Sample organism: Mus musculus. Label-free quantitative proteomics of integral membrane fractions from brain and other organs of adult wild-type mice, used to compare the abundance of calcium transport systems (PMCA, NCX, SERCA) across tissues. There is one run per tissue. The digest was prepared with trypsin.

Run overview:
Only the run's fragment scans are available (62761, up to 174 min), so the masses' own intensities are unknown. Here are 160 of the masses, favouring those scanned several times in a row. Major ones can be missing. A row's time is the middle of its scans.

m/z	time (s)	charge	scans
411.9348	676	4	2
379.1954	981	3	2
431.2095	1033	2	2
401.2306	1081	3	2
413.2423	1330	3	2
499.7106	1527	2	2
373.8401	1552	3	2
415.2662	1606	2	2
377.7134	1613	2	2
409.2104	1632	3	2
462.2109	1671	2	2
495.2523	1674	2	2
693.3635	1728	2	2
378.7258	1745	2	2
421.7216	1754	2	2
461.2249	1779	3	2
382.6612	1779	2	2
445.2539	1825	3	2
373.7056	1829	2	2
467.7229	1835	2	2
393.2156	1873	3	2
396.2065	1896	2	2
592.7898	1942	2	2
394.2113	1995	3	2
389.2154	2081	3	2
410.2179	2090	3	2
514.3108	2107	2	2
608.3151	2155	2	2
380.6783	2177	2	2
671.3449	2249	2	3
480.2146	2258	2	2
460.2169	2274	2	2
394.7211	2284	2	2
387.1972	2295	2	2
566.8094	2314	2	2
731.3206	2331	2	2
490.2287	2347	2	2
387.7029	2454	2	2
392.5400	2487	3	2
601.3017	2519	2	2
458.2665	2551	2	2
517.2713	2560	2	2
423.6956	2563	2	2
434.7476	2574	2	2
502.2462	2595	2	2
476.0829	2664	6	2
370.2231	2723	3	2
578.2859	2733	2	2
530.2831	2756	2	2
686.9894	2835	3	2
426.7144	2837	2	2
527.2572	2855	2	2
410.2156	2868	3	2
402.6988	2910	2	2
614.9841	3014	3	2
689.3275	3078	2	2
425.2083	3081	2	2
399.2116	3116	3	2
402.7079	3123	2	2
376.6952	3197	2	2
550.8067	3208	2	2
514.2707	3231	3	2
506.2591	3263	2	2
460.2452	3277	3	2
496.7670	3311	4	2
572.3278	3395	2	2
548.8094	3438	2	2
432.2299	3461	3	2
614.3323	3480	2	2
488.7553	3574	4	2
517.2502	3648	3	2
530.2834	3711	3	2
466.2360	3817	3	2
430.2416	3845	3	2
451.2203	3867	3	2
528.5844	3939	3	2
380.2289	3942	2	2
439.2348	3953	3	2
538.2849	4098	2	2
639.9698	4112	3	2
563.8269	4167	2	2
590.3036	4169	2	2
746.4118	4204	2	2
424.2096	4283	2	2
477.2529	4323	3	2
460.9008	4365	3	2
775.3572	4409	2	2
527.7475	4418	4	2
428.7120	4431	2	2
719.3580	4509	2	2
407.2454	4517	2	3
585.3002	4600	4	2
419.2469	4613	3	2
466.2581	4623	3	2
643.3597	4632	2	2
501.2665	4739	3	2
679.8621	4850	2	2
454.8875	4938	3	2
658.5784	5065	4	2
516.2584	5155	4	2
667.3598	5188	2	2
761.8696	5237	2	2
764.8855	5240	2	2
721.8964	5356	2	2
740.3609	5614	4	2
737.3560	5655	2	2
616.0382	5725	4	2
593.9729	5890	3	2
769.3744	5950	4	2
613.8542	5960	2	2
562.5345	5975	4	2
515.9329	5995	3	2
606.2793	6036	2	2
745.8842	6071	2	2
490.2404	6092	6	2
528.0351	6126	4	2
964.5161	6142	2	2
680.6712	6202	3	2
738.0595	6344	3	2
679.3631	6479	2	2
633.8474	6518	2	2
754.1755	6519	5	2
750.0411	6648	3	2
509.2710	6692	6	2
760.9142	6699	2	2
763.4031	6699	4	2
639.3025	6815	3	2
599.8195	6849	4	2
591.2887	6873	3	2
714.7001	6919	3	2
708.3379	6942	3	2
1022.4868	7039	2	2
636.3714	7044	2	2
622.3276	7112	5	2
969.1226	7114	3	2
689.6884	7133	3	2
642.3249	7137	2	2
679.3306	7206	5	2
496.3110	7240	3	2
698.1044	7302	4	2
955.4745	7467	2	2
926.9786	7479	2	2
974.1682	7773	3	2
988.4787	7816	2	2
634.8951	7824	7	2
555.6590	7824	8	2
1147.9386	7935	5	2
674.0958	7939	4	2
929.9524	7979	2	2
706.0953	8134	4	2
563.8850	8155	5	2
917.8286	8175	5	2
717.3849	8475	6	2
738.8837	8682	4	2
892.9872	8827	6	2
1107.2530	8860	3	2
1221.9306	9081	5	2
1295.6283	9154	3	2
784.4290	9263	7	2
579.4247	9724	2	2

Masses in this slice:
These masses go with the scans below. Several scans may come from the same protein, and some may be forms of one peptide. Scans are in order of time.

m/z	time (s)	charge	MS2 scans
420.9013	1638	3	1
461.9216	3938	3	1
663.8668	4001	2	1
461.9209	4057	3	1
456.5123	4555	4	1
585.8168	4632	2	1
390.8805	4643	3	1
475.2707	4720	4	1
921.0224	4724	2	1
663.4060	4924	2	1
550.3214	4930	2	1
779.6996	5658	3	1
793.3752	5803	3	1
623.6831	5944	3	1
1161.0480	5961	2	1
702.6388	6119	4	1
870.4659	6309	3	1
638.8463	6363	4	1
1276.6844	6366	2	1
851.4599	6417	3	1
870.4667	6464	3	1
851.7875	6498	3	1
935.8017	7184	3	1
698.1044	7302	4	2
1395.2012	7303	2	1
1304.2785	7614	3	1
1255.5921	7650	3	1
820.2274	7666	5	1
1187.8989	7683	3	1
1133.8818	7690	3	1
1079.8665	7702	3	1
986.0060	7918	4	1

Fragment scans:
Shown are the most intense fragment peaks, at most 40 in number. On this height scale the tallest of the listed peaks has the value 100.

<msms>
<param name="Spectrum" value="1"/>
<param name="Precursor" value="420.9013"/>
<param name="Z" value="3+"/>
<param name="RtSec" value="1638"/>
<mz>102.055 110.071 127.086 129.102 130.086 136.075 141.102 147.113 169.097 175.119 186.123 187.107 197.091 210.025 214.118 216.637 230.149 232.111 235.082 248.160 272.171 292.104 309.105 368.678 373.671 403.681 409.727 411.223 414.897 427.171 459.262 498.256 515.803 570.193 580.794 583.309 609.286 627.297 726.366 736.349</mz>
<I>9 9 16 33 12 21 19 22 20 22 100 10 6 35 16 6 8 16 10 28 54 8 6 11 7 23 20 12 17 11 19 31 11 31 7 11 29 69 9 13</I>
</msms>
First choice: ETLVKEETRR 0.90
Protein: Advanced glycosylation end product-specific receptor (Ager, Q62151)
Interpreted peaks: [(102.055, "a(1)"), (175.119, "y(1)"), (216.637, "y(3)^2"), (409.727, "y(6)^2"), (414.897, "prec-H2O^3"), (459.262, "y(7)^2"), (515.803, "y(8)^2")]
Apparently also in the isolation window: NVESYTK/2 at m/z 420.71, with y(1) 147.113, b(2) 214.118, y(2) 248.160, y(3) 411.223, y(4) 498.256, y(5) 627.297, y(6) 726.366

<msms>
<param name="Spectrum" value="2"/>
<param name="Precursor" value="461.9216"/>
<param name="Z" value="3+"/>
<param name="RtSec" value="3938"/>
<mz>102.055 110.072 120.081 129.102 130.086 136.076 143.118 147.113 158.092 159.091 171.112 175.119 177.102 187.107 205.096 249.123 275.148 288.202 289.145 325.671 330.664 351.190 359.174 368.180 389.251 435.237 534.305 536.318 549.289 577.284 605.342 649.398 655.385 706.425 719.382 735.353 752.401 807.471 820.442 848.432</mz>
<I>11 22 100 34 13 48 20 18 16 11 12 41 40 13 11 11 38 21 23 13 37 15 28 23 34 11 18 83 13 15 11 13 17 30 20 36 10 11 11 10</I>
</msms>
First choice: [Carbamidomethyl]-RHPETGLFTLR 0.50 or RH[Carbamidomethyl]PETGLFTLR 0.20 or none of these 0.30
The site of the modification is ambiguous.
Protein: Advanced glycosylation end product-specific receptor (Ager, Q62151), if the peptide is right
Interpreted peaks (best match): [(102.055, "imm. E"), (110.072, "imm. H"), (120.081, "imm. F"), (143.118, "internal GL-CO"), (158.092, "y(1)-NH3"), (171.112, "internal GL"), (175.119, "y(1)"), (249.123, "internal FT"), (288.202, "y(2)"), (289.145, "b(4)^2"), (330.664, "b(5)-H2O^2"), (351.190, "b(2)"), (359.174, "b(6)-H2O^2"), (368.180, "b(6)^2"), (389.251, "y(3)"), (536.318, "y(4)"), (549.289, "a(4)"), (577.284, "b(4)"), (649.398, "y(5)"), (706.425, "y(6)"), (735.353, "b(6)"), (807.471, "y(7)"), (820.442, "a(7)"), (848.432, "b(7)")]

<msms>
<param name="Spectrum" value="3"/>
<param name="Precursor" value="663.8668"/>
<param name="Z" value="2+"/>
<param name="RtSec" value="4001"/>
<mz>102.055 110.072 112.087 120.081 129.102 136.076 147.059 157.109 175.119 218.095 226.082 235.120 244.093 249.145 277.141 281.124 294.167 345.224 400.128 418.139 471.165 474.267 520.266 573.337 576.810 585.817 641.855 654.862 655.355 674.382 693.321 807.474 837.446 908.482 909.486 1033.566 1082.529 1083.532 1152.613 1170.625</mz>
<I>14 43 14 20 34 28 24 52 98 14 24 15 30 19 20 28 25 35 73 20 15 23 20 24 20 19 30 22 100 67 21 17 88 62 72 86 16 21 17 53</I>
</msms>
First choice: RHPETGLFTLR 0.90
Protein: Advanced glycosylation end product-specific receptor (Ager, Q62151)
Interpreted peaks: [(102.055, "imm. E"), (110.072, "imm. H"), (112.087, "imm. R-NH3"), (120.081, "imm. F"), (157.109, "y(1)-H2O"), (175.119, "y(1)"), (277.141, "b(2)-NH3"), (294.167, "b(2)"), (520.266, "b(4)"), (576.810, "b(10)^2"), (585.817, "y(10)^2"), (654.862, "prec-H2O^2"), (655.355, "prec-NH3^2"), (807.474, "y(7)"), (1033.566, "y(9)"), (1152.613, "b(10)"), (1170.625, "y(10)")]

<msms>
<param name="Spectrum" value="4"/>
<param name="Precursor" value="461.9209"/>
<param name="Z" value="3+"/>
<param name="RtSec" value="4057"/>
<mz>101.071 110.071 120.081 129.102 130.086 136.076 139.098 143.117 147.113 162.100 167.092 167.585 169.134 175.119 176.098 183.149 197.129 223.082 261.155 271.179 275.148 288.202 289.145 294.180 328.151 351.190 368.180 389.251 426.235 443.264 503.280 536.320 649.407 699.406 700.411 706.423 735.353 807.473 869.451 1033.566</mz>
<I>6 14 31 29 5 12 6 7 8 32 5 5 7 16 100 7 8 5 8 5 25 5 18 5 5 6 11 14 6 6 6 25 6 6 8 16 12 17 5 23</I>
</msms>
Relative to scan 3, this peptide measures about 57.02 Da heavier. The peaks in common include that scan's y(1), y(7) and y(9). Moved by the same mass: scan 3's b(2) to 351.190.
First choice: [Carbamidomethyl]-RHPETGLFTLR 0.65 or RH[Carbamidomethyl]PETGLFTLR 0.10 or none of these 0.25
The site of the modification is ambiguous.
Protein: Advanced glycosylation end product-specific receptor (Ager, Q62151), if the peptide is right
Interpreted peaks (best match): [(110.071, "imm. H"), (120.081, "imm. F"), (167.092, "b(2)-H2O^2"), (167.585, "b(2)-NH3^2"), (175.119, "y(1)"), (176.098, "b(2)^2"), (271.179, "y(2)-NH3"), (288.202, "y(2)"), (289.145, "b(4)^2"), (328.151, "internal PET"), (351.190, "b(2)"), (368.180, "b(6)^2"), (389.251, "y(3)"), (536.320, "y(4)"), (649.407, "y(5)"), (706.423, "y(6)"), (735.353, "b(6)"), (807.473, "y(7)"), (1033.566, "y(9)")]

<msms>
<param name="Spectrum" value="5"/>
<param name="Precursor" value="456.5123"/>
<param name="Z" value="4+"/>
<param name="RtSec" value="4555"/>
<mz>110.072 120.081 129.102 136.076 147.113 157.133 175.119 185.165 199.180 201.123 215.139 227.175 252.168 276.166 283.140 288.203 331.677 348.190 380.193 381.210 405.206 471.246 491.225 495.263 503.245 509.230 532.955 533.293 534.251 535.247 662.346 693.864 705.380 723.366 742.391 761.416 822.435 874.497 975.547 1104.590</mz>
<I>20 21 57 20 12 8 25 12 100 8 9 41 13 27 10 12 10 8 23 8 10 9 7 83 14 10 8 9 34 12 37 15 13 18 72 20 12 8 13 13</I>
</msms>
First choice: LLIPD[Dehydrated]GKETLVKEETR 0.80 or none of these 0.20
Protein: Advanced glycosylation end product-specific receptor (Ager, Q62151), if the peptide is right
Interpreted peaks: [(175.119, "y(1)"), (199.180, "a(2)"), (215.139, "internal TL"), (227.175, "b(2)"), (276.166, "y(2)"), (283.140, "internal D[Dehydrated]GK"), (331.677, "y(5)^2"), (380.193, "internal PD[Dehydrated]GK"), (381.210, "y(6)^2"), (405.206, "y(3)"), (495.263, "y(13)^3"), (532.955, "y(14)^3"), (533.293, "y(14)^3 13C"), (534.251, "y(4)"), (662.346, "y(5)"), (693.864, "y(12)^2"), (742.391, "y(13)^2"), (761.416, "y(6)"), (874.497, "y(7)"), (975.547, "y(8)"), (1104.590, "y(9)")]

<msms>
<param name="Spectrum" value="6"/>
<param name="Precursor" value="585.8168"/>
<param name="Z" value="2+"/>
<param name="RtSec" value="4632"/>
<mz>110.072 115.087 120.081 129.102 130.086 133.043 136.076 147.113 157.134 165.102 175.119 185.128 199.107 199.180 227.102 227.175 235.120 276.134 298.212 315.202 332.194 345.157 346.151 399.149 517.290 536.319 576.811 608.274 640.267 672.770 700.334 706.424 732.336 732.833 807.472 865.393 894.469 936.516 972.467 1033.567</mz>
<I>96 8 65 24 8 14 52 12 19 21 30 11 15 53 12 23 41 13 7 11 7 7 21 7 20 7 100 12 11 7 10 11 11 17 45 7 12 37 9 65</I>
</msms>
Relative to scan 3, the neutral mass is about 156.10 Da lighter. Recurring here: that scan's y(1), y(7) and y(9).
First choice: HPETGLFTLR 0.99
Protein: Advanced glycosylation end product-specific receptor (Ager, Q62151)
Interpreted peaks: [(110.072, "imm. H"), (120.081, "imm. F"), (175.119, "y(1)"), (199.107, "internal PE-CO"), (227.102, "internal PE"), (235.120, "b(2)"), (346.151, "b(3)-H2O"), (517.290, "y(9)^2"), (536.319, "y(4)"), (576.811, "prec-H2O^2"), (706.424, "y(6)"), (807.472, "y(7)"), (936.516, "y(8)"), (1033.567, "y(9)")]

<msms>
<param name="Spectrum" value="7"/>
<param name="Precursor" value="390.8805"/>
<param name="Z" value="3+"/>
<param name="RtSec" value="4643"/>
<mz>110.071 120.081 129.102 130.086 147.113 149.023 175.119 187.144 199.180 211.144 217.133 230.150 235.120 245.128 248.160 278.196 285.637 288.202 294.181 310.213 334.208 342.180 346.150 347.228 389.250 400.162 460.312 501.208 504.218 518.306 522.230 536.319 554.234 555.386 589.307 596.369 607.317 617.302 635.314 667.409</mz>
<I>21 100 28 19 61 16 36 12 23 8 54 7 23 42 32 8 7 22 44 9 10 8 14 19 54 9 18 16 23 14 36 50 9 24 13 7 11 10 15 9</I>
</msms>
Same neutral mass as scan 6, in a different charge state and at about the same time. Shared peaks include that scan's b(2), y(1) and y(4).
First choice: HPETGLFTLR 0.99
Protein: Advanced glycosylation end product-specific receptor (Ager, Q62151)
Interpreted peaks: [(110.071, "imm. H"), (120.081, "imm. F"), (175.119, "y(1)"), (235.120, "b(2)"), (288.202, "y(2)"), (346.150, "b(3)-H2O"), (389.250, "y(3)"), (504.218, "b(5)-H2O"), (518.306, "y(4)-H2O"), (522.230, "b(5)"), (536.319, "y(4)"), (607.317, "a(6)"), (617.302, "b(6)-H2O"), (635.314, "b(6)")]
Apparently also in the isolation window: DFHTPIIVTK/3 at m/z 390.89, with y(1) 147.113, y(2) 248.160, y(3) 347.228, b(3) 400.162, y(4) 460.312, b(4) 501.208

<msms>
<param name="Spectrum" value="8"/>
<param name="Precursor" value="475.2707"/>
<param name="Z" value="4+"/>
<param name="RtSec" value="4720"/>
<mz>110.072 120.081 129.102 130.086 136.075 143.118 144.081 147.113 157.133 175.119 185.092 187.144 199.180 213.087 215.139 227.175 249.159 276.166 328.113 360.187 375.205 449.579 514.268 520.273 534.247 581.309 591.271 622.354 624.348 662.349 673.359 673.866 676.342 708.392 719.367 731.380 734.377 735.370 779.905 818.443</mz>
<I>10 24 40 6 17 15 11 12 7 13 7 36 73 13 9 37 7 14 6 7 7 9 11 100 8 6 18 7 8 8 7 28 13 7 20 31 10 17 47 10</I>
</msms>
First choice: LLIPDGKETLVKE[Carbamidomethyl]ETR 0.25 or LLIPDGKETLVKEE[Carbamidomethyl]TR 0.25 or LLIPDGKETLVK[Carbamidomethyl]EETR 0.20 or none of these 0.30
The site of the modification is ambiguous.
Protein: Advanced glycosylation end product-specific receptor (Ager, Q62151), if the peptide is right
Interpreted peaks (best match): [(175.119, "y(1)"), (185.092, "internal PD-CO"), (187.144, "internal TL-CO"), (199.180, "a(2)"), (213.087, "internal PD"), (215.139, "internal TL"), (227.175, "b(2)"), (276.166, "y(2)"), (360.187, "y(5)^2"), (449.579, "y(11)^3"), (520.273, "y(13)^3"), (581.309, "y(9)^2"), (591.271, "y(4)"), (673.866, "y(11)^2"), (719.367, "y(5)"), (731.380, "y(12)^2"), (779.905, "y(13)^2"), (818.443, "y(6)")]

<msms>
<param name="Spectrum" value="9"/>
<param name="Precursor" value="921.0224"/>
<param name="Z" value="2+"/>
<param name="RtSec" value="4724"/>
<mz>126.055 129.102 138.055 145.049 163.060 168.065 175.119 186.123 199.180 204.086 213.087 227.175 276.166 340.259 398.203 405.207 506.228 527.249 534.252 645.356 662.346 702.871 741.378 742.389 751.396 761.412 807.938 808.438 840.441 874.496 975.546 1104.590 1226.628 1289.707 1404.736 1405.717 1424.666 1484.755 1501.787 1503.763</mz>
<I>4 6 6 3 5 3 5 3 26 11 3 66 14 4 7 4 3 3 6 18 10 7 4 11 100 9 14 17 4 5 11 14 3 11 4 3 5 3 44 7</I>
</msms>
First choice: LLIPDGKETLVKEETR 0.99
Protein: Advanced glycosylation end product-specific receptor (Ager, Q62151)
Interpreted peaks: [(175.119, "y(1)"), (186.123, "internal GK"), (199.180, "a(2)"), (213.087, "internal PD"), (227.175, "b(2)"), (276.166, "y(2)"), (340.259, "b(3)"), (398.203, "internal PDGK"), (405.207, "y(3)"), (527.249, "internal PDGKE"), (534.252, "y(4)"), (645.356, "y(11)^2"), (662.346, "y(5)"), (702.871, "y(12)^2"), (742.389, "y(13)-H2O^2"), (751.396, "y(13)^2"), (761.412, "y(6)"), (807.938, "y(14)^2"), (808.438, "y(14)^2 13C"), (874.496, "y(7)"), (975.546, "y(8)"), (1104.590, "y(9)"), (1289.707, "y(11)"), (1404.736, "y(12)"), (1484.755, "y(13)-NH3"), (1501.787, "y(13)")]

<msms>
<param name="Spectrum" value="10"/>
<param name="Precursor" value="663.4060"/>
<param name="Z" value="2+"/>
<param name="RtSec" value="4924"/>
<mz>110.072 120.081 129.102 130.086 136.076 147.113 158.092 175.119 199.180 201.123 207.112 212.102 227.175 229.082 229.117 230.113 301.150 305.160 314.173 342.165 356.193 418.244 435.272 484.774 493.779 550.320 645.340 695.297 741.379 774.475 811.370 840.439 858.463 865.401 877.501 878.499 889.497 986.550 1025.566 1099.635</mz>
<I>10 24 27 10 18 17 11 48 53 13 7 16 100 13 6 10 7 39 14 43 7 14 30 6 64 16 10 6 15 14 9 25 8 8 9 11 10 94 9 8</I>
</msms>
Against scan 9, the neutral mass is about 515.23 Da lighter. Recurring here: that scan's b(2). Moved by the same mass, divided by the ion's charge: that scan's y(5) to 147.113 (y(1) here), y(11) to 774.475 (y(7) here), y(12) to 889.497 (y(8) here), y(13) to 986.550 (y(9) here), y(13)^2 to 493.779 (y(9)^2 here).
First choice: LLIPDGKETLVK 0.90
Protein: Advanced glycosylation end product-specific receptor (Ager, Q62151)
Interpreted peaks: [(129.102, "y(1)-H2O"), (130.086, "y(1)-NH3"), (147.113, "y(1)"), (199.180, "a(2)"), (227.175, "b(2)"), (301.150, "internal DGK"), (484.774, "y(9)-H2O^2"), (493.779, "y(9)^2"), (550.320, "y(10)^2"), (774.475, "y(7)"), (889.497, "y(8)"), (986.550, "y(9)"), (1099.635, "y(10)")]

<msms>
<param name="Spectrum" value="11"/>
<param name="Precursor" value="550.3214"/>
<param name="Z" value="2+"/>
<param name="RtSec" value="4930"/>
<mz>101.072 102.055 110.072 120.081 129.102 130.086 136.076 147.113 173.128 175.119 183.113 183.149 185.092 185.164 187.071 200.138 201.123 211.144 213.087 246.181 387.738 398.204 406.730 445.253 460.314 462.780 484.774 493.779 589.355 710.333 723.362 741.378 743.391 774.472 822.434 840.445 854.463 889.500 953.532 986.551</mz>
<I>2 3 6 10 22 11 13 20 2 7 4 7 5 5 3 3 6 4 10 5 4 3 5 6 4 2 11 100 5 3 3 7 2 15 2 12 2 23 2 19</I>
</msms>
Compared with scan 10, this peptide measures about 226.17 Da lighter. Recurring here: that scan's y(1), y(7), y(8), y(9) and y(9)^2.
First choice: IPDGKETLVK 0.99
Protein: Advanced glycosylation end product-specific receptor (Ager, Q62151)
Interpreted peaks: [(102.055, "imm. E"), (129.102, "y(1)-H2O"), (130.086, "y(1)-NH3"), (147.113, "y(1)"), (183.149, "a(2)"), (185.092, "internal PD-CO"), (211.144, "b(2)"), (213.087, "internal PD"), (246.181, "y(2)"), (387.738, "y(7)^2"), (398.204, "internal PDGK"), (445.253, "y(8)^2"), (460.314, "y(4)"), (484.774, "y(9)-H2O^2"), (493.779, "y(9)^2"), (589.355, "y(5)"), (723.362, "b(7)-H2O"), (741.378, "b(7)"), (774.472, "y(7)"), (854.463, "b(8)"), (889.500, "y(8)"), (953.532, "b(9)"), (986.551, "y(9)")]

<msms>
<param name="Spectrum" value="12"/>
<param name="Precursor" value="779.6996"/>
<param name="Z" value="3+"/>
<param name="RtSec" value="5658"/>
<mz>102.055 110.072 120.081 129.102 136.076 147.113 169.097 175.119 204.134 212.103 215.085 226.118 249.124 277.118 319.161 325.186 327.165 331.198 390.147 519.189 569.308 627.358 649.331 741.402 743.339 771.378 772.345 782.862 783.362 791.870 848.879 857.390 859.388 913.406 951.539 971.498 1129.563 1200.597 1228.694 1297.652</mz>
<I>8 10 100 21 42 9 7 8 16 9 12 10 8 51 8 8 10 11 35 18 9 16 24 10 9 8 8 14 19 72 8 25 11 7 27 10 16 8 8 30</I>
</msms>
First choice: VGTC[Carbamidomethyl]VSEGSYPAGTLSW[Oxidation]HLDGK 0.40 or none of these 0.60
Protein: Advanced glycosylation end product-specific receptor (Ager, Q62151), if the peptide is right
Interpreted peaks: [(102.055, "imm. E"), (110.072, "imm. H"), (129.102, "a(2)"), (136.076, "imm. Y"), (147.113, "y(1)"), (204.134, "y(2)"), (226.118, "internal PAG"), (319.161, "y(3)"), (327.165, "internal PAGT"), (569.308, "y(5)"), (649.331, "y(12)^2"), (771.378, "y(6)"), (971.498, "y(8)"), (1129.563, "y(10)"), (1200.597, "y(11)"), (1297.652, "y(12)")]

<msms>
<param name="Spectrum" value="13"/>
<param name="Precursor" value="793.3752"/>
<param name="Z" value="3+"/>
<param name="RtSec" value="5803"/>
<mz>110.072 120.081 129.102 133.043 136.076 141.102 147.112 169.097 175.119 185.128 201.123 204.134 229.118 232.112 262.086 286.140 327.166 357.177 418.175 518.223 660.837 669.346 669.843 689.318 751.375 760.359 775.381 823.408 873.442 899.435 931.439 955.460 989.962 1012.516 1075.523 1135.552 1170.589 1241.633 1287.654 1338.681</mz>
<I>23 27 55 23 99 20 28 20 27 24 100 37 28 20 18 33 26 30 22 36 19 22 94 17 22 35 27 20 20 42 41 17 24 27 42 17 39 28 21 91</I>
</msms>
First choice: VGTC[Carbamidomethyl]VSEGSYPAGTLSWH[Carbamidomethyl]LDGK 0.55 or VGTC[Carbamidomethyl]VSEGSYPAGTLSWHLD[Carbamidomethyl]GK 0.15 or none of these 0.30
The site of the modification is ambiguous.
Protein: Advanced glycosylation end product-specific receptor (Ager, Q62151), if the peptide is right
Interpreted peaks (best match): [(110.072, "imm. H"), (129.102, "a(2)"), (133.043, "imm. C(cam)"), (136.076, "imm. Y"), (141.102, "internal PA-CO"), (147.112, "y(1)"), (169.097, "internal PA"), (201.123, "internal LS"), (204.134, "y(2)"), (229.118, "internal LD"), (262.086, "internal TC[Carbamidomethyl]"), (286.140, "internal LDG"), (327.166, "internal PAGT"), (418.175, "b(4)"), (660.837, "y(12)-H2O^2"), (669.843, "y(12)^2"), (751.375, "y(13)^2"), (823.408, "y(15)^2"), (899.435, "y(7)"), (931.439, "y(17)^2"), (1012.516, "y(8)"), (1170.589, "y(10)"), (1241.633, "y(11)"), (1338.681, "y(12)")]

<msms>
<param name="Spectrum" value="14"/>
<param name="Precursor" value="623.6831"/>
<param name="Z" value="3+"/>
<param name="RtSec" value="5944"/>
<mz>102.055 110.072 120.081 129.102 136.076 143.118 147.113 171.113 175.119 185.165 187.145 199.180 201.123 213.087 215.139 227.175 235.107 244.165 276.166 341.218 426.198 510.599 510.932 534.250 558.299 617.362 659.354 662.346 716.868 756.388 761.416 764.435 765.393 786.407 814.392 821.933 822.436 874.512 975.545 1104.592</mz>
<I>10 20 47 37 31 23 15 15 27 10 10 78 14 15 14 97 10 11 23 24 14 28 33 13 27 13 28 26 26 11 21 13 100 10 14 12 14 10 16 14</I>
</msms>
Compared with scan 9, this peptide measures about 28.00 Da heavier. The peaks in common include scan 9's b(2), y(1), y(2), y(4), y(5), y(6), y(8) and y(9). Shifted by that mass, divided by the ion's charge: that scan's y(11)^2 to 659.354, y(12)^2 to 716.868, y(13)^2 to 765.393, y(14)^2 to 821.933.
First choice: LLIPDGK[Formyl]ETLVKEETR 0.90
Protein: Advanced glycosylation end product-specific receptor (Ager, Q62151)
Interpreted peaks: [(102.055, "imm. E"), (175.119, "y(1)"), (187.145, "internal TL-CO"), (199.180, "a(2)"), (213.087, "internal PD"), (215.139, "internal TL"), (227.175, "b(2)"), (276.166, "y(2)"), (426.198, "internal PDGK[Formyl]"), (510.599, "y(13)^3"), (510.932, "y(13)^3 13C"), (534.250, "y(4)"), (659.354, "y(11)^2"), (662.346, "y(5)"), (716.868, "y(12)^2"), (756.388, "y(13)-H2O^2"), (761.416, "y(6)"), (765.393, "y(13)^2"), (821.933, "y(14)^2"), (822.436, "y(14)^2 13C"), (975.545, "y(8)"), (1104.592, "y(9)")]

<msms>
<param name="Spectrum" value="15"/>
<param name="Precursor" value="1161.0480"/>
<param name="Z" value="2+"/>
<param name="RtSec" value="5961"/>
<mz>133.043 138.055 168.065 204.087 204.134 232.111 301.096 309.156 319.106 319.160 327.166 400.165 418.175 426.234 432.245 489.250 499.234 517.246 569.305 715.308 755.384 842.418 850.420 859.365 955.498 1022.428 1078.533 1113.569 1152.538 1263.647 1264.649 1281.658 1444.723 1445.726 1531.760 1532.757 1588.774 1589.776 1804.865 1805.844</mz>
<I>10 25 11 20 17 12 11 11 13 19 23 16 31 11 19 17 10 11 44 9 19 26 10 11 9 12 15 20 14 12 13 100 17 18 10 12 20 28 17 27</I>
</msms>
First choice: VGTC[Carbamidomethyl]VSEGSYPAGTLSWHLDGK 0.99
Protein: Advanced glycosylation end product-specific receptor (Ager, Q62151)
Interpreted peaks: [(133.043, "imm. C(cam)"), (204.134, "y(2)"), (301.096, "internal GTC[Carbamidomethyl]-H2O"), (319.106, "internal GTC[Carbamidomethyl]"), (319.160, "y(3)"), (327.166, "internal PAGT"), (400.165, "b(4)-H2O"), (418.175, "b(4)"), (432.245, "y(4)"), (489.250, "a(5)"), (499.234, "b(5)-H2O"), (517.246, "b(5)"), (569.305, "y(5)"), (715.308, "b(7)-H2O"), (755.384, "y(6)"), (842.418, "y(7)"), (859.365, "b(9)-H2O"), (955.498, "y(8)"), (1022.428, "b(10)-H2O"), (1113.569, "y(10)"), (1152.538, "prec-NH3^2"), (1263.647, "y(12)-H2O"), (1264.649, "y(12)-H2O 13C"), (1281.658, "y(12)"), (1444.723, "y(13)"), (1445.726, "y(13) 13C"), (1531.760, "y(14)"), (1532.757, "y(14) 13C"), (1588.774, "y(15)"), (1589.776, "y(15) 13C"), (1804.865, "y(17)")]

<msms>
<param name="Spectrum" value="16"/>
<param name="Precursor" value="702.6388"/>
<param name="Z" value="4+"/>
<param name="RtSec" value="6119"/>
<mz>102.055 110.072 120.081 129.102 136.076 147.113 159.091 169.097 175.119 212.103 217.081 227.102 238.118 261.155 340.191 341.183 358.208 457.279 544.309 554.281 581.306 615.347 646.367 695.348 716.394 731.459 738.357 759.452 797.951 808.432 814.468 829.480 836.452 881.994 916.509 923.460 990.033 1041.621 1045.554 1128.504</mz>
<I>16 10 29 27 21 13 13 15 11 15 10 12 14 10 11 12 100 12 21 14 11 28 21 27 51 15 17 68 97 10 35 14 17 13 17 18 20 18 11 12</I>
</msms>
First choice: VRVYQIPGKPEIVDPASELTASVPNK 0.99
Protein: Advanced glycosylation end product-specific receptor (Ager, Q62151)
Interpreted peaks: [(102.055, "imm. E"), (120.081, "b(2)-NH3^2"), (129.102, "y(1)-H2O"), (136.076, "imm. Y"), (147.113, "y(1)"), (169.097, "internal PA"), (212.103, "internal PN"), (217.081, "internal SE"), (227.102, "internal PE"), (261.155, "y(2)"), (341.183, "y(3)-NH3"), (358.208, "y(3)"), (457.279, "y(4)"), (544.309, "y(5)"), (554.281, "internal PEIVD"), (615.347, "y(6)"), (646.367, "b(5)"), (716.394, "y(7)"), (731.459, "a(6)"), (759.452, "b(6)"), (797.951, "b(14)^2"), (829.480, "y(8)"), (881.994, "b(16)^2"), (916.509, "b(17)-H2O^2"), (990.033, "b(18)^2"), (1041.621, "b(9)"), (1045.554, "y(10)")]
Apparently also in the isolation window: SQEQM[Oxidation]DSFTLDINTAYAR/3 at m/z 702.65, with y(1) 175.119, y(5) 581.306, y(6) 695.348, y(7) 808.432, y(8) 923.460

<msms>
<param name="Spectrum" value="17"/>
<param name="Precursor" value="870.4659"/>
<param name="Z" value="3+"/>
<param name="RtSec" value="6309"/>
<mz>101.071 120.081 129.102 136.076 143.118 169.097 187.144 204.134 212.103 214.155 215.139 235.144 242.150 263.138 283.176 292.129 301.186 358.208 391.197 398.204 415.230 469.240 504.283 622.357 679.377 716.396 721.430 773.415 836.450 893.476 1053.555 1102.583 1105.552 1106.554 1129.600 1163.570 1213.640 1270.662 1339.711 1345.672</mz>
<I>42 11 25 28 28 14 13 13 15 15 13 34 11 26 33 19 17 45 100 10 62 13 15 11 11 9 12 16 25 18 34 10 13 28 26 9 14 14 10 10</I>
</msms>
First choice: VYQIPGKPEIVDPASELTASVPNK[Carbamidomethyl] 0.35 or none of these 0.65
Protein: Advanced glycosylation end product-specific receptor (Ager, Q62151), if the peptide is right
Interpreted peaks: [(101.071, "imm. Q"), (136.076, "imm. Y"), (169.097, "internal PA"), (187.144, "internal LT-CO"), (204.134, "y(1)"), (212.103, "internal PN"), (214.155, "internal QI-CO"), (215.139, "internal LT"), (235.144, "a(2)"), (242.150, "internal QI"), (263.138, "b(2)"), (283.176, "internal PGK"), (292.129, "internal YQ"), (391.197, "b(3)"), (398.204, "y(3)-NH3"), (415.230, "y(3)"), (504.283, "b(4)"), (622.357, "internal PGKPEI"), (773.415, "y(7)"), (1053.555, "y(20)^2"), (1270.662, "y(12)")]

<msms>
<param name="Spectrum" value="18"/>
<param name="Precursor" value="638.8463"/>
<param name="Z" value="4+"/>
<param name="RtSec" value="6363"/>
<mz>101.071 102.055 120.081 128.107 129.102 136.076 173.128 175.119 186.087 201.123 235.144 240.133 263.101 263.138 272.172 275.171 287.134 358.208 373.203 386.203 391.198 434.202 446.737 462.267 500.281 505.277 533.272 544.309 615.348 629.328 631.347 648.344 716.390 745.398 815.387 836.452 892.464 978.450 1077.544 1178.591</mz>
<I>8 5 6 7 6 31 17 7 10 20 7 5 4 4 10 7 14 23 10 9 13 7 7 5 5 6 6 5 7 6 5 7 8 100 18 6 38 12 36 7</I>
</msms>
Compared with scan 16, the neutral mass is about 255.17 Da lighter. Recurring here: that scan's y(3), y(5), y(6) and y(7). Shifted by that mass: scan 16's b(5) to 391.198 (b(3) here).
First choice: VYQIPGKPEIVDPASELTASVPNK 0.90
Protein: Advanced glycosylation end product-specific receptor (Ager, Q62151)
Interpreted peaks: [(101.071, "imm. Q"), (102.055, "imm. E"), (129.102, "y(1)-H2O"), (136.076, "imm. Y"), (235.144, "a(2)"), (263.138, "b(2)"), (358.208, "y(3)"), (391.198, "b(3)"), (544.309, "y(5)"), (615.348, "y(6)"), (716.390, "y(7)"), (745.398, "b(14)-H2O^2")]
Apparently also in the isolation window: VTGQFPWSSLR/2 at m/z 639.34, with y(1) 175.119, b(2) 201.123, b(4) 386.203, y(4) 462.267, b(5) 533.272, y(5) 648.344, y(7) 892.464, y(9) 1077.544, y(10) 1178.591

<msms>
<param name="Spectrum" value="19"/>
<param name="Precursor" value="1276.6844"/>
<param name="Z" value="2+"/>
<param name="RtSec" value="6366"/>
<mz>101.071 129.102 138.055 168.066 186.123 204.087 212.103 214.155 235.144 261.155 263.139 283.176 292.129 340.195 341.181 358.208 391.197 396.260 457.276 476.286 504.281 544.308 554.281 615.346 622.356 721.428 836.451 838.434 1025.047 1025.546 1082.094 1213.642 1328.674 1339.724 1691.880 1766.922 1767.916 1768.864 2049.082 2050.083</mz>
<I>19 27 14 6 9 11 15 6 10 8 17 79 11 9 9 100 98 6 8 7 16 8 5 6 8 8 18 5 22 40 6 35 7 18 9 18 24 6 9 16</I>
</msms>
The same neutral mass as scan 18, in a different charge state and at about the same time. The peaks in common include scan 18's b(2), b(3), y(3), y(5) and y(6).
First choice: VYQIPGKPEIVDPASELTASVPNK 0.90
Protein: Advanced glycosylation end product-specific receptor (Ager, Q62151)
Interpreted peaks: [(101.071, "imm. Q"), (129.102, "y(1)-H2O"), (186.123, "internal GK"), (212.103, "internal PN"), (235.144, "a(2)"), (261.155, "y(2)"), (263.139, "b(2)"), (283.176, "internal PGK"), (292.129, "internal YQ"), (340.195, "y(3)-H2O"), (341.181, "y(3)-NH3"), (358.208, "y(3)"), (391.197, "b(3)"), (396.260, "internal IPGK"), (457.276, "y(4)"), (476.286, "a(4)"), (504.281, "b(4)"), (544.308, "y(5)"), (554.281, "internal PEIVD"), (615.346, "y(6)"), (622.356, "internal PGKPEI"), (1025.047, "y(20)^2"), (1025.546, "y(20)^2 13C"), (1213.642, "y(12)"), (1328.674, "y(13)"), (1339.724, "b(12)"), (1766.922, "y(17)"), (1767.916, "y(17) 13C"), (2049.082, "y(20)"), (2050.083, "y(20) 13C")]

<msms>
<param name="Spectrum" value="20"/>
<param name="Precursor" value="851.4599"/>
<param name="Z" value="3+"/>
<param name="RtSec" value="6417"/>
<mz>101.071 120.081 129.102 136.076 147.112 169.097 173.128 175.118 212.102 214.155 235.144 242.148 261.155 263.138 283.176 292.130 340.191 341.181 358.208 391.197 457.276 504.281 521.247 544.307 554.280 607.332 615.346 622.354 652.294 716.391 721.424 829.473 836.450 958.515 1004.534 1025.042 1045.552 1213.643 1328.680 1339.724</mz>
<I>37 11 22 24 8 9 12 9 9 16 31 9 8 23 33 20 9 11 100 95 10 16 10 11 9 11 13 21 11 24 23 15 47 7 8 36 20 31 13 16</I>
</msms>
The same neutral mass as scan 18, in a different charge state. Recurring here: that scan's b(2), b(3), y(3), y(5), y(6) and y(7).
First choice: VYQIPGKPEIVDPASELTASVPNK 0.99
Protein: Advanced glycosylation end product-specific receptor (Ager, Q62151)
Interpreted peaks: [(101.071, "imm. Q"), (129.102, "y(1)-H2O"), (136.076, "imm. Y"), (147.112, "y(1)"), (169.097, "internal PA"), (212.102, "internal PN"), (214.155, "internal QI-CO"), (235.144, "a(2)"), (242.148, "internal QI"), (261.155, "y(2)"), (263.138, "b(2)"), (283.176, "internal PGK"), (292.130, "internal YQ"), (341.181, "y(3)-NH3"), (358.208, "y(3)"), (391.197, "b(3)"), (457.276, "y(4)"), (504.281, "b(4)"), (544.307, "y(5)"), (554.280, "internal PEIVD"), (607.332, "y(12)^2"), (615.346, "y(6)"), (622.354, "internal PGKPEI"), (716.391, "y(7)"), (829.473, "y(8)"), (958.515, "y(9)"), (1025.042, "y(20)^2"), (1045.552, "y(10)"), (1213.643, "y(12)"), (1328.680, "y(13)"), (1339.724, "b(12)")]

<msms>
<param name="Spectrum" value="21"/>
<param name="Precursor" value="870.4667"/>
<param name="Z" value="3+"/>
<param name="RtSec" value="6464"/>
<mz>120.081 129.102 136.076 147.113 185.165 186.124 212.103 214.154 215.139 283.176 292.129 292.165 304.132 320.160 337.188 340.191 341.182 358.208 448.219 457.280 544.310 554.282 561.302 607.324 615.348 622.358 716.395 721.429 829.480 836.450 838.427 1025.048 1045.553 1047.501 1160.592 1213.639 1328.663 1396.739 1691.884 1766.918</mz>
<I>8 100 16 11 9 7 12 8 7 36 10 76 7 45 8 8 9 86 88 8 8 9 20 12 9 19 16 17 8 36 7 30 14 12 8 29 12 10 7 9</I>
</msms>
Against scan 20, the neutral mass is about 57.02 Da heavier. The peaks in common include scan 20's y(6), y(7), y(8), y(10), y(12), y(12)^2, y(13) and y(20)^2. Shifted by that mass: that scan's b(2) to 320.160, b(3) to 448.219, b(4) to 561.302, b(12) to 1396.739.
First choice: [Carbamidomethyl]-VYQIPGKPEIVDPASELTASVPNK 0.75 or none of these 0.25
Protein: Advanced glycosylation end product-specific receptor (Ager, Q62151), if the peptide is right
Interpreted peaks: [(129.102, "a(1)"), (136.076, "imm. Y"), (147.113, "y(1)"), (186.124, "internal GK"), (212.103, "internal PN"), (215.139, "internal LT"), (283.176, "internal PGK"), (292.129, "internal YQ"), (292.165, "a(2)"), (320.160, "b(2)"), (341.182, "y(3)-NH3"), (358.208, "y(3)"), (448.219, "b(3)"), (457.280, "y(4)"), (544.310, "y(5)"), (554.282, "internal PEIVD"), (561.302, "b(4)"), (607.324, "y(12)^2"), (615.348, "y(6)"), (622.358, "internal PGKPEI"), (716.395, "y(7)"), (829.480, "y(8)"), (1025.048, "y(20)^2"), (1045.553, "y(10)"), (1213.639, "y(12)"), (1328.663, "y(13)"), (1396.739, "b(12)"), (1766.918, "y(17)")]

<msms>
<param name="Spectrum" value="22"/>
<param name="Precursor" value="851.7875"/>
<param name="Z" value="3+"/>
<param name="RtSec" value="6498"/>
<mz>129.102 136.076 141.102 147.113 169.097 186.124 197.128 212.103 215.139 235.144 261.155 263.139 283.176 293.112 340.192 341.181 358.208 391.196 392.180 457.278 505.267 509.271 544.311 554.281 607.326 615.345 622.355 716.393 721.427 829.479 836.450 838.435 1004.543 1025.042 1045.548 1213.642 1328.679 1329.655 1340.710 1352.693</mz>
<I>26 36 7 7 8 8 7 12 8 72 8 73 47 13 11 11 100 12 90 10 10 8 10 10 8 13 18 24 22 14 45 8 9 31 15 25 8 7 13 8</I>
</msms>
Against scan 20, the neutral mass is about 0.98 Da heavier. Recurring here: that scan's y(6), y(7), y(8), y(10), y(12), y(12)^2, y(13) and y(20)^2. Moved by the same mass: that scan's b(3) to 392.180, b(4) to 505.267, b(12) to 1340.710.
First choice: VYQ[Deamidated]IPGKPEIVDPASELTASVPNK 0.99
Protein: Advanced glycosylation end product-specific receptor (Ager, Q62151)
Interpreted peaks: [(129.102, "y(1)-H2O"), (136.076, "imm. Y"), (141.102, "internal PA-CO"), (147.113, "y(1)"), (169.097, "internal PA"), (186.124, "internal GK"), (197.128, "internal VP"), (212.103, "internal PN"), (215.139, "internal LT"), (235.144, "a(2)"), (261.155, "y(2)"), (263.139, "b(2)"), (283.176, "internal PGK"), (293.112, "internal YQ[Deamidated]"), (341.181, "y(3)-NH3"), (358.208, "y(3)"), (392.180, "b(3)"), (457.278, "y(4)"), (505.267, "b(4)"), (509.271, "internal PGKPE"), (544.311, "y(5)"), (554.281, "internal PEIVD"), (607.326, "y(12)^2"), (615.345, "y(6)"), (622.355, "internal PGKPEI"), (716.393, "y(7)"), (829.479, "y(8)"), (1025.042, "y(20)^2"), (1045.548, "y(10)"), (1213.642, "y(12)"), (1328.679, "y(13)"), (1340.710, "b(12)")]

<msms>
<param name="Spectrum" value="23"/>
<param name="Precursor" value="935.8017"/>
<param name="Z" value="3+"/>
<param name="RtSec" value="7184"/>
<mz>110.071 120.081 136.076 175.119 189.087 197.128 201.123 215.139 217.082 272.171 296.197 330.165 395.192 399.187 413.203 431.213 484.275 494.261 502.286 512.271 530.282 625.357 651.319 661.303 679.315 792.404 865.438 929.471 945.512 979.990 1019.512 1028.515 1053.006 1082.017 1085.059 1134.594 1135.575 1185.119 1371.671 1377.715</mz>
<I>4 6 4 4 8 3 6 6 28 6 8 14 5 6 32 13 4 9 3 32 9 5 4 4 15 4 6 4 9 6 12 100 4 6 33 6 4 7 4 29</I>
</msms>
First choice: SELTVIP[Oxidation]TQGGTHPTFSC[Carbamidomethyl]SFSLGLPR 0.15 or SELTVIPTQGGTHP[Oxidation]TFSC[Carbamidomethyl]SFSLGLPR 0.15 or SELTVIPTQGGTH[Oxidation]PTFSC[Carbamidomethyl]SFSLGLPR 0.05 or none of these 0.65
The site of the modification is ambiguous.
Protein: Advanced glycosylation end product-specific receptor (Ager, Q62151), if the peptide is right
Interpreted peaks (best match): [(110.071, "imm. H"), (120.081, "imm. F"), (175.119, "y(1)"), (189.087, "a(2)"), (217.082, "b(2)"), (272.171, "y(2)"), (330.165, "b(3)"), (413.203, "b(4)-H2O"), (431.213, "b(4)"), (502.286, "a(5)"), (512.271, "b(5)-H2O"), (530.282, "b(5)"), (625.357, "b(6)-H2O"), (1082.017, "y(20)^2"), (1371.671, "y(12)")]

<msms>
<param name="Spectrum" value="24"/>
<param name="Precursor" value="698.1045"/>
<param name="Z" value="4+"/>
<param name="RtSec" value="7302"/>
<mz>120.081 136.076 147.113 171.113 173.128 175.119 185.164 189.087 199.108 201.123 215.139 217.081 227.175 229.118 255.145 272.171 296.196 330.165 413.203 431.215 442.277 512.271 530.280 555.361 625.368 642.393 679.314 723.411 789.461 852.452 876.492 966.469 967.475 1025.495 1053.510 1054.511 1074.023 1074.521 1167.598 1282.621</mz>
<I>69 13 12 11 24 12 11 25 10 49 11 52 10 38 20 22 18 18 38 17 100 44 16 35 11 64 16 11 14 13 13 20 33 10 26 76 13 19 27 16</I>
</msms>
First choice: SELTVIPTQGGTHPTFSC[Carbamidomethyl]SFSLGLPR 0.99
Protein: Advanced glycosylation end product-specific receptor (Ager, Q62151)
Interpreted peaks: [(120.081, "imm. F"), (171.113, "internal LG"), (173.128, "internal TV-CO"), (175.119, "y(1)"), (189.087, "a(2)"), (199.108, "internal PT"), (201.123, "internal TV"), (215.139, "internal LT"), (217.081, "b(2)"), (255.145, "y(2)-NH3"), (272.171, "y(2)"), (330.165, "b(3)"), (413.203, "b(4)-H2O"), (431.215, "b(4)"), (442.277, "y(4)"), (512.271, "b(5)-H2O"), (530.280, "b(5)"), (555.361, "y(5)"), (642.393, "y(6)"), (789.461, "y(7)"), (876.492, "y(8)"), (1025.495, "y(19)^2"), (1074.023, "y(20)^2"), (1074.521, "y(20)^2 13C"), (1167.598, "b(12)-NH3")]

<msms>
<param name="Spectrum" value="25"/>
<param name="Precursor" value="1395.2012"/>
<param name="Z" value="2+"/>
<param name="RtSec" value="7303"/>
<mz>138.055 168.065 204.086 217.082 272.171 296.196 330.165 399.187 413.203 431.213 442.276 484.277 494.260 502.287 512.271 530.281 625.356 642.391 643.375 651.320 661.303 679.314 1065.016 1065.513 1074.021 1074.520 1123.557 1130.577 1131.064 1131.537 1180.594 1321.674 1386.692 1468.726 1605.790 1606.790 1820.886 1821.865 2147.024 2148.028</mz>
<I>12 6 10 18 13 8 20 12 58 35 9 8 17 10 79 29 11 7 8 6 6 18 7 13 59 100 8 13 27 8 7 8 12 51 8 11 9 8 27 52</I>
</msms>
The same neutral mass as scan 24, in a different charge state and at about the same time. Recurring here: scan 24's b(2), b(3), b(4), b(5), y(2), y(4), y(6) and y(20)^2.
First choice: SELTVIPTQGGTHPTFSC[Carbamidomethyl]SFSLGLPR 0.90
Protein: Advanced glycosylation end product-specific receptor (Ager, Q62151)
Interpreted peaks: [(217.082, "b(2)"), (272.171, "y(2)"), (330.165, "b(3)"), (413.203, "b(4)-H2O"), (431.213, "b(4)"), (442.276, "y(4)"), (502.287, "a(5)"), (512.271, "b(5)-H2O"), (530.281, "b(5)"), (625.356, "b(6)-H2O"), (642.391, "y(6)"), (643.375, "b(6)"), (1065.016, "y(20)-H2O^2"), (1065.513, "b(20)-H2O^2"), (1074.021, "y(20)^2"), (1074.520, "b(20)^2"), (1123.557, "y(10)"), (1130.577, "y(21)^2"), (1321.674, "b(13)"), (1386.692, "prec-NH3^2"), (1468.726, "y(13)"), (1605.790, "y(14)"), (1606.790, "y(14) 13C"), (1820.886, "y(17)"), (2147.024, "y(20)"), (2148.028, "b(20)")]

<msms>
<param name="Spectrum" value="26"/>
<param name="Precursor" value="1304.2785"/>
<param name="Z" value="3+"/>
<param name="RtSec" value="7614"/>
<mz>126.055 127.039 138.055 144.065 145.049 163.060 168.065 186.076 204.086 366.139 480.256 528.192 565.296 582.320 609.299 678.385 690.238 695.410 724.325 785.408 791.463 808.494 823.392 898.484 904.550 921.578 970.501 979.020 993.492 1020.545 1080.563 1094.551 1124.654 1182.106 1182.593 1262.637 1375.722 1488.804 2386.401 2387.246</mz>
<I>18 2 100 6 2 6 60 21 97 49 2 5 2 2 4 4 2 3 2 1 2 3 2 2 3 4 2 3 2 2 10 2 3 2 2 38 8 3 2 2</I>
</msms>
First choice: not identified

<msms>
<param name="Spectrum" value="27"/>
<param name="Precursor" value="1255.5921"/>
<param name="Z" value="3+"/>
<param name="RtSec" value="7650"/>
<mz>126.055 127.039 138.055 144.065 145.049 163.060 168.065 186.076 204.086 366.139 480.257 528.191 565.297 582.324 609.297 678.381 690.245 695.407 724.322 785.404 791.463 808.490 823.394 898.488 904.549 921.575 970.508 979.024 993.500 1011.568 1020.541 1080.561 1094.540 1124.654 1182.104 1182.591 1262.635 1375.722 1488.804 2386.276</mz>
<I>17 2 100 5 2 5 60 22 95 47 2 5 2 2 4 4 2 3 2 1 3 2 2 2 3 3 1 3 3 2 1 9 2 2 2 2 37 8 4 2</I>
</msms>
First choice: none found

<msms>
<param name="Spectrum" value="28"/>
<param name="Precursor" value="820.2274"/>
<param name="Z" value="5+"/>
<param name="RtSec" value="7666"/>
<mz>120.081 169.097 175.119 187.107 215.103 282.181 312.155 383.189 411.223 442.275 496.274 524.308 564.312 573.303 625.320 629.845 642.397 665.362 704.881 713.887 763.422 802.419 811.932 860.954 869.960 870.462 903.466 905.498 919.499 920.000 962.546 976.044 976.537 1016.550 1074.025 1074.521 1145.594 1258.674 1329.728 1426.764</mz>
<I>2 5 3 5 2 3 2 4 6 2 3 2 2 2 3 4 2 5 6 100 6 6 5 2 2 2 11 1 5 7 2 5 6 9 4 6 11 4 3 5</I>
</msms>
Compared with scan 24, this peptide measures about 1307.71 Da heavier. The peaks in common include scan 24's y(1), y(4), y(6) and y(20)^2.
First choice: RHPETGLFTLRSELTVIPTQGGTHPTFSC[Carbamidomethyl]SFSLGLPR 0.60 or none of these 0.40
Protein: Advanced glycosylation end product-specific receptor (Ager, Q62151), if the peptide is right
Interpreted peaks: [(120.081, "imm. F"), (175.119, "y(1)"), (187.107, "b(3)-H2O^2"), (442.275, "y(4)"), (642.397, "y(6)"), (860.954, "b(15)-H2O^2"), (869.960, "b(15)^2"), (870.462, "b(15)^2 13C"), (919.499, "b(16)^2"), (920.000, "b(16)^2 13C"), (976.044, "b(17)^2"), (976.537, "b(17)^2 13C"), (1074.025, "y(20)^2"), (1074.521, "y(20)^2 13C")]
Apparently also in the isolation window: DVPALEITHTFLER/2 at m/z 820.93, with b(2) 215.103, b(3) 312.155, b(5) 496.274, y(4) 564.312, b(6) 625.320, y(5) 665.362, y(6) 802.419, y(7) 903.466, y(8) 1016.550, y(9) 1145.594, y(10) 1258.674, y(12) 1426.764

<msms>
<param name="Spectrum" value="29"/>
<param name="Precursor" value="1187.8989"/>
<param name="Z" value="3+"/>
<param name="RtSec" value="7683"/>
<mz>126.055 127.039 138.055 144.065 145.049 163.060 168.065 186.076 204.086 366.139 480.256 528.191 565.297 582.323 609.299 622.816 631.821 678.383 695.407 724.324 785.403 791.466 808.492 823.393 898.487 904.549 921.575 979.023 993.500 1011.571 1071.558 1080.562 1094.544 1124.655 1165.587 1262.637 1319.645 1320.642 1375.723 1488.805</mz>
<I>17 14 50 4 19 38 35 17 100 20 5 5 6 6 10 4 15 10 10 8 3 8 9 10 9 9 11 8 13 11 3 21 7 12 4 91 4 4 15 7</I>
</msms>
First choice: unassigned

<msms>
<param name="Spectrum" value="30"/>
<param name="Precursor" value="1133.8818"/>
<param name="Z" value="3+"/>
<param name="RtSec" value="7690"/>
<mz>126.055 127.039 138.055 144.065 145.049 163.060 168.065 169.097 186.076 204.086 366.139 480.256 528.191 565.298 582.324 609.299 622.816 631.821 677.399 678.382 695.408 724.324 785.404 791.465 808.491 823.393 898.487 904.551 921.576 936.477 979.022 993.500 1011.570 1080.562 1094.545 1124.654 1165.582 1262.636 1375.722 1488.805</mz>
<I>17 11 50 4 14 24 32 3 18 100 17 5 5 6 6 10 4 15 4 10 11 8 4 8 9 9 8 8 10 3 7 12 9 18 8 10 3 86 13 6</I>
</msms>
First choice: unassigned

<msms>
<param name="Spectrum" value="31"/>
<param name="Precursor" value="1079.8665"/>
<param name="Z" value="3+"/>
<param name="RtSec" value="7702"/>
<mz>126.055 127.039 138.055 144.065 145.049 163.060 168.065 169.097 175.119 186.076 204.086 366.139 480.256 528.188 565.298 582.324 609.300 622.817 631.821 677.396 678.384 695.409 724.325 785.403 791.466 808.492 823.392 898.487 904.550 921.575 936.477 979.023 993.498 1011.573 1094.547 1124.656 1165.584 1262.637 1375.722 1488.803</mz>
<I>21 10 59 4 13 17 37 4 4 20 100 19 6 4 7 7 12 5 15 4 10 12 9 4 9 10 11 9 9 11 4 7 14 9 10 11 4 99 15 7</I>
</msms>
First choice: no peptide assigned

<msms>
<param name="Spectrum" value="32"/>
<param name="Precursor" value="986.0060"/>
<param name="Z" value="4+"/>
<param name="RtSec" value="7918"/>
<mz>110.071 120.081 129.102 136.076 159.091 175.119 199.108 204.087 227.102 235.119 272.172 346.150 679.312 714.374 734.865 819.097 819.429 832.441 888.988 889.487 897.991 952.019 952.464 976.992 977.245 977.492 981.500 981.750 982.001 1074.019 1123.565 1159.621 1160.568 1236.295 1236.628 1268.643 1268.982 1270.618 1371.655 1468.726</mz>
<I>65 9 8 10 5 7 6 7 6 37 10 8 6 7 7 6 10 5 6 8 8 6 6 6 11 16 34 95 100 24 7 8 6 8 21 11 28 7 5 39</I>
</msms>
Compared with scan 24, this peptide measures about 1151.61 Da heavier. Shared peaks include that scan's y(1), y(2) and y(20)^2.
First choice: HPETGLFTLRSELTVIPTQGGTHPTFSC[Carbamidomethyl]SFSLGLPR 0.90
Protein: Advanced glycosylation end product-specific receptor (Ager, Q62151)
Interpreted peaks: [(110.071, "imm. H"), (120.081, "imm. F"), (175.119, "y(1)"), (199.108, "internal PT"), (227.102, "internal PE"), (235.119, "b(2)"), (272.172, "y(2)"), (346.150, "b(3)-H2O"), (734.865, "y(13)^2"), (832.441, "b(15)-H2O^2"), (888.988, "b(16)-H2O^2"), (889.487, "b(16)-H2O^2 13C"), (897.991, "b(16)^2"), (981.500, "prec-H2O^4"), (981.750, "prec-NH3^4"), (982.001, "prec-NH3^4 13C"), (1074.019, "y(20)^2"), (1123.565, "y(10)"), (1236.295, "y(34)^3"), (1236.628, "y(34)^3 13C"), (1268.643, "y(35)^3"), (1268.982, "y(35)^3 13C"), (1270.618, "y(11)"), (1468.726, "y(13)")]

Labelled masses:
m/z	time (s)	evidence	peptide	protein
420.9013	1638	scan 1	ETLVKEETRR	Ager
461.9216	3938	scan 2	[Carbamidomethyl]-RHPETGLFTLR (uncertain)	Ager, if the peptide is right
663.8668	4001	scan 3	RHPETGLFTLR	Ager
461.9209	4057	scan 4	[Carbamidomethyl]-RHPETGLFTLR (uncertain)	Ager, if the peptide is right
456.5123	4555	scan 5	LLIPD[Dehydrated]GKETLVKEETR (uncertain)	Ager, if the peptide is right
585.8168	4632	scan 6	HPETGLFTLR	Ager
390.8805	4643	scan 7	HPETGLFTLR	Ager
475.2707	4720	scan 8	LLIPDGKETLVKE[Carbamidomethyl]ETR (only a guess)	Ager, if the peptide is right
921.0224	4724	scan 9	LLIPDGKETLVKEETR	Ager
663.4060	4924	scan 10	LLIPDGKETLVK	Ager
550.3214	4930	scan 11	IPDGKETLVK	Ager
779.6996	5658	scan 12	VGTC[Carbamidomethyl]VSEGSYPAGTLSW[Oxidation]HLDGK (only a guess)	Ager, if the peptide is right
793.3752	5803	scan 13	VGTC[Carbamidomethyl]VSEGSYPAGTLSWH[Carbamidomethyl]LDGK (uncertain)	Ager, if the peptide is right
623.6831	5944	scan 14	LLIPDGK[Formyl]ETLVKEETR	Ager
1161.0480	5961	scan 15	VGTC[Carbamidomethyl]VSEGSYPAGTLSWHLDGK	Ager
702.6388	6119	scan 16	VRVYQIPGKPEIVDPASELTASVPNK	Ager
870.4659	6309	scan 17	VYQIPGKPEIVDPASELTASVPNK[Carbamidomethyl] (only a guess)	Ager, if the peptide is right
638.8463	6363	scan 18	VYQIPGKPEIVDPASELTASVPNK	Ager
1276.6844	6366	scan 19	VYQIPGKPEIVDPASELTASVPNK	Ager
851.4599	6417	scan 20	VYQIPGKPEIVDPASELTASVPNK	Ager
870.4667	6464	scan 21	[Carbamidomethyl]-VYQIPGKPEIVDPASELTASVPNK (uncertain)	Ager, if the peptide is right
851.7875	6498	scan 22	VYQ[Deamidated]IPGKPEIVDPASELTASVPNK	Ager
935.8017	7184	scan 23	SELTVIP[Oxidation]TQGGTHPTFSC[Carbamidomethyl]SFSLGLPR (only a guess)	Ager, if the peptide is right
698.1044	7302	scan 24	SELTVIPTQGGTHPTFSC[Carbamidomethyl]SFSLGLPR	Ager
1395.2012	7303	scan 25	SELTVIPTQGGTHPTFSC[Carbamidomethyl]SFSLGLPR	Ager
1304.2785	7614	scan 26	unknown	-
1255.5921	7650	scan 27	unknown	-
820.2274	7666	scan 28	RHPETGLFTLRSELTVIPTQGGTHPTFSC[Carbamidomethyl]SFSLGLPR (uncertain)	Ager, if the peptide is right
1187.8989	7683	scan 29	unknown	-
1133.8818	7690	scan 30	unknown	-
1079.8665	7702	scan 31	unknown	-
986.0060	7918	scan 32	HPETGLFTLRSELTVIPTQGGTHPTFSC[Carbamidomethyl]SFSLGLPR	Ager

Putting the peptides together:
- Scans 1, 3, 6, 7, 9, 10, 11, 14, 15, 16, 18, 19, 20, 22, 24, 25 and 32: 11 peptides of Advanced glycosylation end product-specific receptor (Ager, Q62151). These scans cover residues 114-214 of its 402 residues. Scans 2, 4, 5, 8, 12, 13, 17, 21, 23 and 28 may belong here too.